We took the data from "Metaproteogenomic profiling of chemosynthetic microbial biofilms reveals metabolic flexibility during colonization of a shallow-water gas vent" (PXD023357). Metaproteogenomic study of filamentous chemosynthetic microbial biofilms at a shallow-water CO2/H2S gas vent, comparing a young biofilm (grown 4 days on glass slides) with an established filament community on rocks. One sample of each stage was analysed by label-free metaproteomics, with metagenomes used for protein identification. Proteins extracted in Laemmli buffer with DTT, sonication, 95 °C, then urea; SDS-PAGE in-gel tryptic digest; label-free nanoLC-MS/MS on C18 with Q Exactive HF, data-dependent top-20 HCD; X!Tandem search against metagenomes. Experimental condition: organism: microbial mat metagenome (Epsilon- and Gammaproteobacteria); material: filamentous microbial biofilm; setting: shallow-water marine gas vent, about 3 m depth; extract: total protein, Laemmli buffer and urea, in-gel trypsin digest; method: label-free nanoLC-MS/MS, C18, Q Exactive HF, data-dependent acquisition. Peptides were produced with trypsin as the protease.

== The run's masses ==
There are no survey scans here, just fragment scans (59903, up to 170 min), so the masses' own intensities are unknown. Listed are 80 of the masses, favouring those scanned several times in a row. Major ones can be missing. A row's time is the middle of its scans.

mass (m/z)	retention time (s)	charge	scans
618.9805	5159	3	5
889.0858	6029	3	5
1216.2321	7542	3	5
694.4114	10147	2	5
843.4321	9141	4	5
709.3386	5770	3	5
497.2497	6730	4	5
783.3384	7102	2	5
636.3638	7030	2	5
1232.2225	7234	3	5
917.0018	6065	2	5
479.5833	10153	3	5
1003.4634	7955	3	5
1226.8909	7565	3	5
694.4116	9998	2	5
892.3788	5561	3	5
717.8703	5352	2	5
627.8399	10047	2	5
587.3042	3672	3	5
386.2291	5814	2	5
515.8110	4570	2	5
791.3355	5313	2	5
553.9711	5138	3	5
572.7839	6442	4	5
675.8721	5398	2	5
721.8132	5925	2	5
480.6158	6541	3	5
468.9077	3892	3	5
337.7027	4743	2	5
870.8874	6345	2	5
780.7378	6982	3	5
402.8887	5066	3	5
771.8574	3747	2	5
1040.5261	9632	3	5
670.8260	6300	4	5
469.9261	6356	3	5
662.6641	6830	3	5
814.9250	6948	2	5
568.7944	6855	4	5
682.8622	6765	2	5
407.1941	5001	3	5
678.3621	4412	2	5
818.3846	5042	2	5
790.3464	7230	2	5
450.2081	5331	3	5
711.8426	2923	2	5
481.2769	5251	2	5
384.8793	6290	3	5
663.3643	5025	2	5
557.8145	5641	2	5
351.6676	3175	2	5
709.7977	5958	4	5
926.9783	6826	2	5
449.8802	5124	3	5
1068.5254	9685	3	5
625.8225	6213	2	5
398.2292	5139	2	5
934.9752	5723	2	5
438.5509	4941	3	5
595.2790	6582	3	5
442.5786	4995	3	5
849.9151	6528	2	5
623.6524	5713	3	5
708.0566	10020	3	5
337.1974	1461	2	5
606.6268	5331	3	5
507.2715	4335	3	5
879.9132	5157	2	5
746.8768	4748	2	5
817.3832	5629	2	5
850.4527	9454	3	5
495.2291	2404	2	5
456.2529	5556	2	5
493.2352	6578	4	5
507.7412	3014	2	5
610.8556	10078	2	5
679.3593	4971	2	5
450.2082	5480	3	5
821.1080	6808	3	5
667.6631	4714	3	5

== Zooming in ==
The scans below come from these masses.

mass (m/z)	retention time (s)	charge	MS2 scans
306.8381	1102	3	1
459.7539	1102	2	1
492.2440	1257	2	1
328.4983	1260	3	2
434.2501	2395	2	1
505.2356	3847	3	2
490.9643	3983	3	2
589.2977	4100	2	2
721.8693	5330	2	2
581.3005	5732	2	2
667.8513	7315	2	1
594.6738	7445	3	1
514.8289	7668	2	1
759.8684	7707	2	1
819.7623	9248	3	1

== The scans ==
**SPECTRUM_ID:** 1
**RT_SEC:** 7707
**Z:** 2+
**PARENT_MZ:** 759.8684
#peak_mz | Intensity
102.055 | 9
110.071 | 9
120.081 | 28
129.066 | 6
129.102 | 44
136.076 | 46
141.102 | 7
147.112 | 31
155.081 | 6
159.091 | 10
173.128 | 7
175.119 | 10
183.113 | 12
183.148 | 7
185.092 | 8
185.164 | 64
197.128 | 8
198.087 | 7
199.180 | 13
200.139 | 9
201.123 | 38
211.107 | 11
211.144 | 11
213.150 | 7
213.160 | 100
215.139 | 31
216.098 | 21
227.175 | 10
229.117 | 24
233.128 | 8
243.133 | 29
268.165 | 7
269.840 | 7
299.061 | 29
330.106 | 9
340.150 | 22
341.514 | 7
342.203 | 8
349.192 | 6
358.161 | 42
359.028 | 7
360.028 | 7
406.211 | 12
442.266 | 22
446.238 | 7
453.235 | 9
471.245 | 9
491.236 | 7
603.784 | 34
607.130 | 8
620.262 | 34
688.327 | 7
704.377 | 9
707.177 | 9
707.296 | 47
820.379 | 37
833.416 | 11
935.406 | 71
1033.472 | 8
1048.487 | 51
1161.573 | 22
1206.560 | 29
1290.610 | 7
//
Ranked matches: unassigned

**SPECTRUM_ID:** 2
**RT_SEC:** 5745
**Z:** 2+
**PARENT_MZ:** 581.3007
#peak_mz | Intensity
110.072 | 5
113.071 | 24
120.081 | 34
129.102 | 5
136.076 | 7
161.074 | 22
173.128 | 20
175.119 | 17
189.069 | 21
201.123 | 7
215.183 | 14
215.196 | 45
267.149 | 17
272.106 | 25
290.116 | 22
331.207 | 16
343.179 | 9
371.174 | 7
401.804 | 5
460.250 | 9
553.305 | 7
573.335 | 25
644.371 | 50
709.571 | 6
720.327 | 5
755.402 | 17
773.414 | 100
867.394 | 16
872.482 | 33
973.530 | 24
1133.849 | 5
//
Ranked matches:
  GMTVEALEGVR, 99%
Ion assignments:
  161.074 a2
  173.128 internal TV-CO
  175.119 y1
  189.069 b2
  201.123 internal TV
  272.106 b3-H2O
  290.116 b3
  331.207 y3
  371.174 b4-H2O
  460.250 y4
  573.335 y5
  644.371 y6
  755.402 y7-H2O
  773.414 y7
  872.482 y8
  973.530 y9

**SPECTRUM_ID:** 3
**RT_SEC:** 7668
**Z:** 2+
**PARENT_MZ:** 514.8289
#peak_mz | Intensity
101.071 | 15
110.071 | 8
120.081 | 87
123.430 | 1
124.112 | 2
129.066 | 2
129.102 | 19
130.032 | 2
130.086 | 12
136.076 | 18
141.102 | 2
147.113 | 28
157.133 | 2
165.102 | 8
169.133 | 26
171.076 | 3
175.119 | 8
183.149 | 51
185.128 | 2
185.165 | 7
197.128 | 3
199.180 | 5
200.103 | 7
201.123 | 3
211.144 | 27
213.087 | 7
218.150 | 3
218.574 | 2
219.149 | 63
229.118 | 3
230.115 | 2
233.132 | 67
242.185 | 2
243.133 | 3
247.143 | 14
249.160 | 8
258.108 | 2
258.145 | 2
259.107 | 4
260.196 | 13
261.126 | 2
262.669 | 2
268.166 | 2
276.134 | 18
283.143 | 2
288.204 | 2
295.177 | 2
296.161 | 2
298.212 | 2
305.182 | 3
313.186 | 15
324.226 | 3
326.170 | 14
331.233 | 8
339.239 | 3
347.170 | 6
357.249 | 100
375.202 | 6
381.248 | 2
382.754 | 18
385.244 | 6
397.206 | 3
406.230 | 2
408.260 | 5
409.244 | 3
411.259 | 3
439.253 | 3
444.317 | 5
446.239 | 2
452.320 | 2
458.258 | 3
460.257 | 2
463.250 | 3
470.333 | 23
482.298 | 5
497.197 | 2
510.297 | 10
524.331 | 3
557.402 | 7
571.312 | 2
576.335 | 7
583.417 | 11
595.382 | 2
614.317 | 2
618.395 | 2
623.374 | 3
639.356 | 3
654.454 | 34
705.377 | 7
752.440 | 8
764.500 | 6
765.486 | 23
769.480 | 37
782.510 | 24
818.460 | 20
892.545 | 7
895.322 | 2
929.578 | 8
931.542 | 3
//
Ranked matches:
  VFQAILPLK, 99%
Ion assignments:
  101.071 Imm-Q
  120.081 Imm-F
  129.102 y1-H2O
  130.086 y1-NH3
  147.113 y1
  157.133 internal AI-CO
  183.149 internal LP-CO
  185.128 internal AI
  200.103 internal QA
  211.144 internal LP
  219.149 a2
  242.185 y2-H2O
  247.143 b2
  260.196 y2
  276.134 internal FQ
  298.212 internal AIL
  313.186 internal QAI
  324.226 internal ILP
  339.239 y3-H2O
  347.170 internal FQA
  357.249 y3
  375.202 b3
  446.239 b4
  452.320 y4-H2O
  460.257 internal FQAI
  470.333 y4
  583.417 y5
  654.454 y6
  752.440 b7-NH3
  765.486 y7-NH3
  782.510 y7
  929.578 y8

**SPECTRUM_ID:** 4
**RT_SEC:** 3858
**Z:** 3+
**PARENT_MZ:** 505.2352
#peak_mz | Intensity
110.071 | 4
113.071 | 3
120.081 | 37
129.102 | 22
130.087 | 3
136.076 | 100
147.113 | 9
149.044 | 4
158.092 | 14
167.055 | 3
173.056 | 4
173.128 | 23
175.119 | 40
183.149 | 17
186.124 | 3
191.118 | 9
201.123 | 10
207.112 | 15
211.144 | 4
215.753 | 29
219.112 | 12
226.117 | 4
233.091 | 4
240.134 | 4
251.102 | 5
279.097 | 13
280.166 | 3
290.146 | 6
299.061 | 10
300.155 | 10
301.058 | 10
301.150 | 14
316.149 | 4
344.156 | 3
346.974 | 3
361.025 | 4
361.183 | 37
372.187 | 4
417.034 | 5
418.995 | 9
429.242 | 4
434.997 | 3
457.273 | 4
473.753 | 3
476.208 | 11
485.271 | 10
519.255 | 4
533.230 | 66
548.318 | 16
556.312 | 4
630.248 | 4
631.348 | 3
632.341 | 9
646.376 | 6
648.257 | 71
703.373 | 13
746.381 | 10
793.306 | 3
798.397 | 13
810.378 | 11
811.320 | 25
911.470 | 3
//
Ranked matches:
  GKDIAFAYDGDADR, 99%
Ion assignments:
  120.081 Imm-F
  136.076 Imm-Y
  158.092 y1-NH3
  173.056 internal DG
  175.119 y1
  186.124 b2
  191.118 internal AF-CO
  219.112 internal AF
  251.102 internal YD-CO
  279.097 internal YD
  290.146 y2
  300.155 internal DIA
  301.150 b3
  344.156 y3-NH3
  361.183 y3
  457.273 a5
  476.208 y4
  485.271 b5
  533.230 y5
  630.248 y6-H2O
  632.341 b6
  648.257 y6
  703.373 b7
  793.306 y7-H2O
  811.320 y7

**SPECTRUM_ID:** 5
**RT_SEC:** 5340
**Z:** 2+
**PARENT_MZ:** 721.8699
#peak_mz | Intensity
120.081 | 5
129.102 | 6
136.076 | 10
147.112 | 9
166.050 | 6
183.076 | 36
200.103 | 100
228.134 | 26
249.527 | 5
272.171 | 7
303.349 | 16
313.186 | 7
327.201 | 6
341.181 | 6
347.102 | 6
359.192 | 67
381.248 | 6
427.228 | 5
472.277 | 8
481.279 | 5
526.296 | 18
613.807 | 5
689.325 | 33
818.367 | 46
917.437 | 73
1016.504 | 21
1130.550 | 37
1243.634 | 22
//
Ranked matches:
  AQLNVVEGC(+57.02)LPDK, 99%
Ion assignments:
  129.102 y1-H2O
  147.112 y1
  183.076 b2-NH3
  200.103 b2
  228.134 internal LN
  313.186 b3
  327.201 internal LNV
  341.181 y3-H2O
  347.102 internal EGC(+57.02)
  359.192 y3
  427.228 b4
  472.277 y4
  526.296 b5
  613.807 y11-NH3++
  689.325 y6
  818.367 y7
  917.437 y8
  1016.504 y9
  1130.550 y10
  1243.634 y11

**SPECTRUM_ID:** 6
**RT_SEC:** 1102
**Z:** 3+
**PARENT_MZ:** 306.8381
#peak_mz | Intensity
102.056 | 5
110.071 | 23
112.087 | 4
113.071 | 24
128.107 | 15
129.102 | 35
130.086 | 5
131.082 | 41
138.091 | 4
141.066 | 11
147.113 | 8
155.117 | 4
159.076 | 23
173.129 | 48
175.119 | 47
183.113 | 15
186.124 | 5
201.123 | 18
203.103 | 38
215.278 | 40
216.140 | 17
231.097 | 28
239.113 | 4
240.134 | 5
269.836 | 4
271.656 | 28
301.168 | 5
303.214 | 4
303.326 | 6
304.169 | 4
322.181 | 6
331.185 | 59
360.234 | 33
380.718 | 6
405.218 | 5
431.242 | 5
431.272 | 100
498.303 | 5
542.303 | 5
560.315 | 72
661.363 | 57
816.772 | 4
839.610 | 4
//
Ranked matches:
  GTVTEAGKR, 99%
Ion assignments:
  102.056 Imm-E
  112.087 Imm-R-NH3
  131.082 a2
  141.066 b2-H2O
  159.076 b2
  173.129 internal TV-CO
  175.119 y1
  183.113 internal TV-H2O
  186.124 internal GK
  201.123 internal TV
  203.103 internal TE-CO
  216.140 y4++
  231.097 internal TE
  240.134 b3-H2O
  271.656 y5-H2O++
  303.214 y2
  322.181 y6-H2O++
  331.185 y6++
  360.234 y3
  380.718 y7++
  431.242 y8++
  431.272 y4
  542.303 y5-H2O
  560.315 y5
  661.363 y6

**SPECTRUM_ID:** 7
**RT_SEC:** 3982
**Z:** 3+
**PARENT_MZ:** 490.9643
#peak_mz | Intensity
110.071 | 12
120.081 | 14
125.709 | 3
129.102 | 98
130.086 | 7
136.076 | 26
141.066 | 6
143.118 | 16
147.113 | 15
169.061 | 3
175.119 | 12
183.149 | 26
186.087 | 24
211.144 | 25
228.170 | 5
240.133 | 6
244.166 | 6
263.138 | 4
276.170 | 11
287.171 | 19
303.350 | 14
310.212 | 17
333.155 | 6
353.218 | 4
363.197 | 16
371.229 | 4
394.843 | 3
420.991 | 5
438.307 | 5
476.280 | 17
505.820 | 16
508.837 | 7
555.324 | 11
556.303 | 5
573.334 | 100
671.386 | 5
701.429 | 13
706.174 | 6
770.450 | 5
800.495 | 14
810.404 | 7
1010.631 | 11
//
Ranked matches:
  ANFKPIVKPLTSR, 99%
Ion assignments:
  120.081 Imm-F
  169.061 b2-NH3
  175.119 y1
  183.149 internal PI-CO
  186.087 b2
  211.144 internal PI
  228.170 internal VK
  276.170 internal FK
  287.171 y5++
  310.212 internal PIV
  333.155 b3
  363.197 y3
  438.307 internal KPIV
  476.280 y4
  505.820 y9++
  555.324 y5-H2O
  556.303 y5-NH3
  573.334 y5
  671.386 b6
  701.429 y6
  770.450 b7
  800.495 y7
  1010.631 y9

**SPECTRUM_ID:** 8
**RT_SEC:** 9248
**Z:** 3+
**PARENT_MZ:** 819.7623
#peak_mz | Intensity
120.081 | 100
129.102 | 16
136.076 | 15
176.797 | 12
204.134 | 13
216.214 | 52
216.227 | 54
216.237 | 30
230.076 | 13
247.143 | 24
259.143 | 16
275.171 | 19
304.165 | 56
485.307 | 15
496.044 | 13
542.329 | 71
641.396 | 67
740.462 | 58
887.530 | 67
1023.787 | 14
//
Ranked matches:
  GVFISPYSTEFDNIFVVGPIAGK, 90%
Ion assignments:
  120.081 Imm-F
  129.102 a2
  136.076 Imm-Y
  204.134 y2
  230.076 internal DN
  247.143 internal VF
  275.171 y3
  304.165 b3
  485.307 y5
  542.329 y6
  641.396 y7
  740.462 y8
  887.530 y9

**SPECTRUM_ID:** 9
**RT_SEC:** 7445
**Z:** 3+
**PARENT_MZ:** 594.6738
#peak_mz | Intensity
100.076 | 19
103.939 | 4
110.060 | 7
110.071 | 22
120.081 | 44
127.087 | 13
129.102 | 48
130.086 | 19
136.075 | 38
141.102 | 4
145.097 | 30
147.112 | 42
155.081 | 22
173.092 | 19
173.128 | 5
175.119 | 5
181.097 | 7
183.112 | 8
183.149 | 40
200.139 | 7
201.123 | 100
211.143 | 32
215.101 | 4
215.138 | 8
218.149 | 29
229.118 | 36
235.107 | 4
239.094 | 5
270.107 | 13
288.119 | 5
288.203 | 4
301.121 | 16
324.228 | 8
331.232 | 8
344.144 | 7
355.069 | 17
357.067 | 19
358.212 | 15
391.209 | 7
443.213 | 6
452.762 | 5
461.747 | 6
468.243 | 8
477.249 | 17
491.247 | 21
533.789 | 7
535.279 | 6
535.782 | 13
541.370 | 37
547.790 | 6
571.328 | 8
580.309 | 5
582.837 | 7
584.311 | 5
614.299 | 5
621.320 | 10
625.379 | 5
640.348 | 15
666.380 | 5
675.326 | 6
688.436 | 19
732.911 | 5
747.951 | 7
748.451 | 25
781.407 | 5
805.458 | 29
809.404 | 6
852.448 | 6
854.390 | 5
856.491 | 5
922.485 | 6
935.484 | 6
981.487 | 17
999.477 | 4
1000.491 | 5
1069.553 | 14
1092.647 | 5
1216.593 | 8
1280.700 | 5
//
Ranked matches:
  ATDFVRPGHIFPLIAK, 99%
Ion assignments:
  110.071 Imm-H
  120.081 Imm-F
  129.102 y1-H2O
  130.086 y1-NH3
  145.097 a2
  147.112 y1
  155.081 b2-H2O
  173.092 b2
  183.149 internal PL-CO
  200.139 y2-H2O
  201.123 y2-NH3
  211.143 internal PL
  218.149 y2
  270.107 b3-H2O
  288.119 b3
  324.228 internal PLI
  331.232 y3
  358.212 internal IFP
  491.247 b9++
  541.370 y5
  547.790 b10++
  621.320 b11++
  688.436 y6
  747.951 y13++
  805.458 y14++
  981.487 b9
  1092.647 y10

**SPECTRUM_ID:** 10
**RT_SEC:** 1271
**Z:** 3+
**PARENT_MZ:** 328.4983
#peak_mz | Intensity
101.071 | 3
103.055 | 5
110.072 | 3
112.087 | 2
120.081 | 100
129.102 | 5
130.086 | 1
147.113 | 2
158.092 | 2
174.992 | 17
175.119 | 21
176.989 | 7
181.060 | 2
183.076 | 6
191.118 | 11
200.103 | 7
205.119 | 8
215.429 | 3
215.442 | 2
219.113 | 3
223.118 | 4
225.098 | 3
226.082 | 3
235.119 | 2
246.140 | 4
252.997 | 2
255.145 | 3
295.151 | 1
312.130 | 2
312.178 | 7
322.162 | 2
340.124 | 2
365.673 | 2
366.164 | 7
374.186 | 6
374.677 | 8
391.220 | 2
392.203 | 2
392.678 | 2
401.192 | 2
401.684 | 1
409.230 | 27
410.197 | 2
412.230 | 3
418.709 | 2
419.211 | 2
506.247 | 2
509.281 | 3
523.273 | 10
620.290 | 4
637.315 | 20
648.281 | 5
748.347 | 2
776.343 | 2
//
Ranked matches:
  FAQNNPHR, 99%
Ion assignments:
  101.071 Imm-Q
  110.072 Imm-H
  112.087 Imm-R-NH3
  120.081 Imm-F
  158.092 y1-NH3
  175.119 y1
  191.118 a2
  200.103 internal AQ
  205.119 y3++
  219.113 b2
  235.119 internal PH
  295.151 y2-NH3
  312.178 y2
  374.677 y6-NH3++
  391.220 y3-H2O
  392.203 y3-NH3
  409.230 y3
  410.197 y7-NH3++
  418.709 y7++
  419.211 y7++ M+1
  506.247 y4-NH3
  523.273 y4
  620.290 y5-NH3
  637.315 y5
  748.347 y6-NH3

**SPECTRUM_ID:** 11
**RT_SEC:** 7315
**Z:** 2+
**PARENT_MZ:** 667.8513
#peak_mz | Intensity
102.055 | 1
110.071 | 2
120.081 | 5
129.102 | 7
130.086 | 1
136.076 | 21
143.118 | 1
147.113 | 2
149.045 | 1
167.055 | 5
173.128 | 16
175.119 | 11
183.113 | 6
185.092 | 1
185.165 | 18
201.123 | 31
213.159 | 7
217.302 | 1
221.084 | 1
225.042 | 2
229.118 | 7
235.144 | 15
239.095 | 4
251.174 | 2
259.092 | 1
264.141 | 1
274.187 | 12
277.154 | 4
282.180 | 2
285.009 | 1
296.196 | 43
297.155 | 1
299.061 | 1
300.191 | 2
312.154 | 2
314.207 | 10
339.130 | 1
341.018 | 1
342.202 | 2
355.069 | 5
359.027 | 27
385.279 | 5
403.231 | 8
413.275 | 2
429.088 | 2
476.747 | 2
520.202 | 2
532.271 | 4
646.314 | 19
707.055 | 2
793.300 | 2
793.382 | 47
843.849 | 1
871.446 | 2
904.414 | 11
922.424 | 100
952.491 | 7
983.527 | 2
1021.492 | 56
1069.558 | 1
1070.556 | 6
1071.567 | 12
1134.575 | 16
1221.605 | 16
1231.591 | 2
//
Ranked matches:
  LSLVEFNEEVR, 99%
Ion assignments:
  102.055 Imm-E
  120.081 Imm-F
  173.128 a2
  175.119 y1
  183.113 b2-H2O
  185.165 internal LV-CO
  201.123 b2
  213.159 internal LV
  229.118 internal VE
  259.092 internal EE
  274.187 y2
  282.180 internal SLV-H2O
  296.196 b3-H2O
  300.191 internal SLV
  314.207 b3
  342.202 internal LVE
  385.279 a4
  403.231 y3
  413.275 b4
  520.202 internal EFNE
  532.271 y4
  646.314 y5
  793.382 y6
  904.414 y7-H2O
  922.424 y7
  1021.492 y8
  1134.575 y9
  1221.605 y10

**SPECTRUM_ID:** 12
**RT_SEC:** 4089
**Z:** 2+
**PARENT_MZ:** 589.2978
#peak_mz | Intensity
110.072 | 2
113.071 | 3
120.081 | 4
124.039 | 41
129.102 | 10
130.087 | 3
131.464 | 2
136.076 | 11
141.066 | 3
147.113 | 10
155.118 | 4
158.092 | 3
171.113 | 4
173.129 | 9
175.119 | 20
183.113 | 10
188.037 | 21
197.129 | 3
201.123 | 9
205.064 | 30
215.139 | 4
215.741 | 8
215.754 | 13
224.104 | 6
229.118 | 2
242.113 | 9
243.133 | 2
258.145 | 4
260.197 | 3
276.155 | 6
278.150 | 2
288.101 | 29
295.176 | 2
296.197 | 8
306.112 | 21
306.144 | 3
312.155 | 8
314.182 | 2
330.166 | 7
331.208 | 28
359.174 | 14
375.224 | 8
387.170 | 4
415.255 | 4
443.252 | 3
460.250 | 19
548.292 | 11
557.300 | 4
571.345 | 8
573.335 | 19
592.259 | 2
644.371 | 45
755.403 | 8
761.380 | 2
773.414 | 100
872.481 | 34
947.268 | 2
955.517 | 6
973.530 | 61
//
Against scan 2, this peptide measures about 15.99 Da heavier. Recurring here: scan 2's y1, y3, y4, y5, y6, y7, y8 and y9. Shifted by that mass: that scan's b2 to 205.064, b3 to 306.112.
Ranked matches:
  GM(+15.99)TVEALEGVR, 99%
Ion assignments:
  141.066 b2-CH4SO
  158.092 y1-NH3
  173.129 internal TV-CO
  175.119 y1
  183.113 internal TV-H2O
  201.123 internal TV
  205.064 b2
  215.139 internal LE-CO
  229.118 internal VE
  242.113 b3-CH4SO
  243.133 internal LE
  288.101 b3-H2O
  306.112 b3
  312.155 internal TVE-H2O
  314.182 y3-NH3
  330.166 internal TVE
  331.208 y3
  387.170 b4-H2O
  460.250 y4
  557.300 parent-CH4SO++
  573.335 y5
  644.371 y6
  755.403 y7-H2O
  773.414 y7
  872.481 y8
  955.517 y9-H2O
  973.530 y9

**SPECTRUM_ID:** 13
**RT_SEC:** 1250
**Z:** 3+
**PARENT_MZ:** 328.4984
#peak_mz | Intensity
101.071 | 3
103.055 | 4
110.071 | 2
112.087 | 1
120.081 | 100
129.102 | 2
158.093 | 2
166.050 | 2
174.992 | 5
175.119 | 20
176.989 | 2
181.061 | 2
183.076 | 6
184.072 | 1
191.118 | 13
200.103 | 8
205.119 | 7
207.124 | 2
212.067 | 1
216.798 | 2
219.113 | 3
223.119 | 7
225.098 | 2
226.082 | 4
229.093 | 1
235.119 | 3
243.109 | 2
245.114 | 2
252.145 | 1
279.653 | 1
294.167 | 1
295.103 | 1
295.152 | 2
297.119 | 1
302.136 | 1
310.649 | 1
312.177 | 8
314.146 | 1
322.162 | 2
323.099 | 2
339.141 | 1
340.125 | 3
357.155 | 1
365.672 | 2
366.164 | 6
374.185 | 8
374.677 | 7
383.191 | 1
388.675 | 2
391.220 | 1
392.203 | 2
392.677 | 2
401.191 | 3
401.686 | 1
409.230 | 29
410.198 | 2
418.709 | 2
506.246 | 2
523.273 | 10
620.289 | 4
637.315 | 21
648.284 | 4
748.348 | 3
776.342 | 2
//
Same precursor as scan 10 and at about the same time. Shared peaks include that scan's b2, y1, y2, y3, y3++, y4, y5 and y7++.
Ranked matches:
  FAQNNPHR, 99%
Ion assignments:
  101.071 Imm-Q
  110.071 Imm-H
  112.087 Imm-R-NH3
  120.081 Imm-F
  158.093 y1-NH3
  175.119 y1
  191.118 a2
  200.103 internal AQ
  205.119 y3++
  207.124 internal PH-CO
  219.113 b2
  229.093 internal NN
  235.119 internal PH
  243.109 internal QN
  294.167 y2-H2O
  295.152 y2-NH3
  310.649 y5-NH3++
  312.177 y2
  314.146 internal AQN
  374.677 y6-NH3++
  383.191 y6++
  391.220 y3-H2O
  392.203 y3-NH3
  409.230 y3
  410.198 y7-NH3++
  418.709 y7++
  506.246 y4-NH3
  523.273 y4
  620.289 y5-NH3
  637.315 y5
  748.348 y6-NH3

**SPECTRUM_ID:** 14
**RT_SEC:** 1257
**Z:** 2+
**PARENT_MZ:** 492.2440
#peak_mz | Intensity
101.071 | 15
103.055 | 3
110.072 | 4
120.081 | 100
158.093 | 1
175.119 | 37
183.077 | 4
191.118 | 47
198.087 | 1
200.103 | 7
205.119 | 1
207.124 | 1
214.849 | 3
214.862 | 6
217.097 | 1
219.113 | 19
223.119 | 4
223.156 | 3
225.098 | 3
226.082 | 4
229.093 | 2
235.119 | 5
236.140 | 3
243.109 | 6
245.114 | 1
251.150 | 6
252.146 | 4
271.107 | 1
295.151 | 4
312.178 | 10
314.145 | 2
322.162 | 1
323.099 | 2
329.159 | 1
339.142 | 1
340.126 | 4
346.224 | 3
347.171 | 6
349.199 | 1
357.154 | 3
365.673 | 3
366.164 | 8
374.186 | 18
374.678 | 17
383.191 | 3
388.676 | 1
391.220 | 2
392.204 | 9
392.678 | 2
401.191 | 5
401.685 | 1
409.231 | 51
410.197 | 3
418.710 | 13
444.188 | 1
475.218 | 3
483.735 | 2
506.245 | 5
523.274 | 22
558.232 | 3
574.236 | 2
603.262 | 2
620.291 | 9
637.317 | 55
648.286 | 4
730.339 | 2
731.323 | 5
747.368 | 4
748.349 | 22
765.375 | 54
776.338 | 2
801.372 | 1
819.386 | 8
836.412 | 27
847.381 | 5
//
Same neutral mass as scan 13, at another charge and at about the same time. Shared peaks include scan 13's b2, y1, y2, y3, y4, y5, y6++ and y7++.
Ranked matches:
  FAQNNPHR, 99%
Ion assignments:
  101.071 Imm-Q
  110.072 Imm-H
  120.081 Imm-F
  158.093 y1-NH3
  175.119 y1
  191.118 a2
  200.103 internal AQ
  207.124 internal PH-CO
  219.113 b2
  229.093 internal NN
  235.119 internal PH
  243.109 internal QN
  295.151 y2-NH3
  312.178 y2
  314.145 internal AQN
  329.159 b3-H2O
  347.171 b3
  357.154 internal QNN
  374.678 y6-NH3++
  383.191 y6++
  391.220 y3-H2O
  392.204 y3-NH3
  409.231 y3
  410.197 y7-NH3++
  418.710 y7++
  444.188 b4-NH3
  483.735 parent-NH3++
  506.245 y4-NH3
  523.274 y4
  558.232 b5-NH3
  620.291 y5-NH3
  637.317 y5
  748.349 y6-NH3
  765.375 y6
  819.386 y7-NH3
  836.412 y7

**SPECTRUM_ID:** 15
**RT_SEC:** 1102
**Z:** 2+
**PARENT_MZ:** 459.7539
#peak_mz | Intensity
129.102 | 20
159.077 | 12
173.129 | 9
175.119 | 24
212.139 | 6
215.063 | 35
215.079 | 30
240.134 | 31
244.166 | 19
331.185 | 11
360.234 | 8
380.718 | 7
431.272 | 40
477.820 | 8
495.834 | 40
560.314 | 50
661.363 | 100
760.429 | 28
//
Same neutral mass as scan 6, at another charge and at about the same time. The peaks in common include scan 6's b2, y1, y3, y4, y5, y6, y6++ and y7++.
Ranked matches:
  GTVTEAGKR, 99%
Ion assignments:
  159.077 b2
  175.119 y1
  240.134 b3-H2O
  331.185 y6++
  360.234 y3
  380.718 y7++
  431.272 y4
  560.314 y5
  661.363 y6
  760.429 y7

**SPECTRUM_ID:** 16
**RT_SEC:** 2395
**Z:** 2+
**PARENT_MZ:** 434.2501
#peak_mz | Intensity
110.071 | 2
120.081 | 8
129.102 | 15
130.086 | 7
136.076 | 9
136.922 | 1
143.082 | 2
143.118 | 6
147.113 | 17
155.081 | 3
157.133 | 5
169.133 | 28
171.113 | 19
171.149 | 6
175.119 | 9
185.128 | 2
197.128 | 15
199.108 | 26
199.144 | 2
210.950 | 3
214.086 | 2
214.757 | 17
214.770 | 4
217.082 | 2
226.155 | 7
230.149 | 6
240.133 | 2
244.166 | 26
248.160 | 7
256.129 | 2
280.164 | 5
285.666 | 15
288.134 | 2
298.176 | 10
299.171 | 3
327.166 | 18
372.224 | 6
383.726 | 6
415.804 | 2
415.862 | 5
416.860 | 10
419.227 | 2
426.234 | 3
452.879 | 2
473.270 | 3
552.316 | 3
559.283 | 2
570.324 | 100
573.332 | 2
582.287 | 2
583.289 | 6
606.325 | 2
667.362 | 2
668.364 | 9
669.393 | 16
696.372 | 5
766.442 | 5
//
Ranked matches:
  TPVPTGAPK, 99%
Ion assignments:
  129.102 y1-H2O
  130.086 y1-NH3
  147.113 y1
  169.133 internal PV-CO
  171.113 a2
  197.128 internal PV
  199.108 b2
  226.155 y2-H2O
  244.166 y2
  256.129 internal PTG
  280.164 b3-H2O
  285.666 y6++
  298.176 b3
  327.166 internal PTGA
  372.224 y4
  383.726 y8++
  473.270 y5
  552.316 y6-H2O
  570.324 y6
  606.325 b7-H2O
  669.393 y7
  766.442 y8

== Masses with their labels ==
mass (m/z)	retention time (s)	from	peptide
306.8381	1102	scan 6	GTVTEAGKR
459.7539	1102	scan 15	GTVTEAGKR
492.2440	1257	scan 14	FAQNNPHR
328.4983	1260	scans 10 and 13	FAQNNPHR
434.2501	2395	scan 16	TPVPTGAPK
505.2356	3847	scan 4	GKDIAFAYDGDADR
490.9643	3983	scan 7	ANFKPIVKPLTSR
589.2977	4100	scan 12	GM(+15.99)TVEALEGVR
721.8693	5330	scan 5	AQLNVVEGC(+57.02)LPDK
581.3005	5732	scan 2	GMTVEALEGVR
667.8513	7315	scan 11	LSLVEFNEEVR
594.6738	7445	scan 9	ATDFVRPGHIFPLIAK
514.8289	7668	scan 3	VFQAILPLK
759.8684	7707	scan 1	unlabelled
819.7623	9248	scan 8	GVFISPYSTEFDNIFVVGPIAGK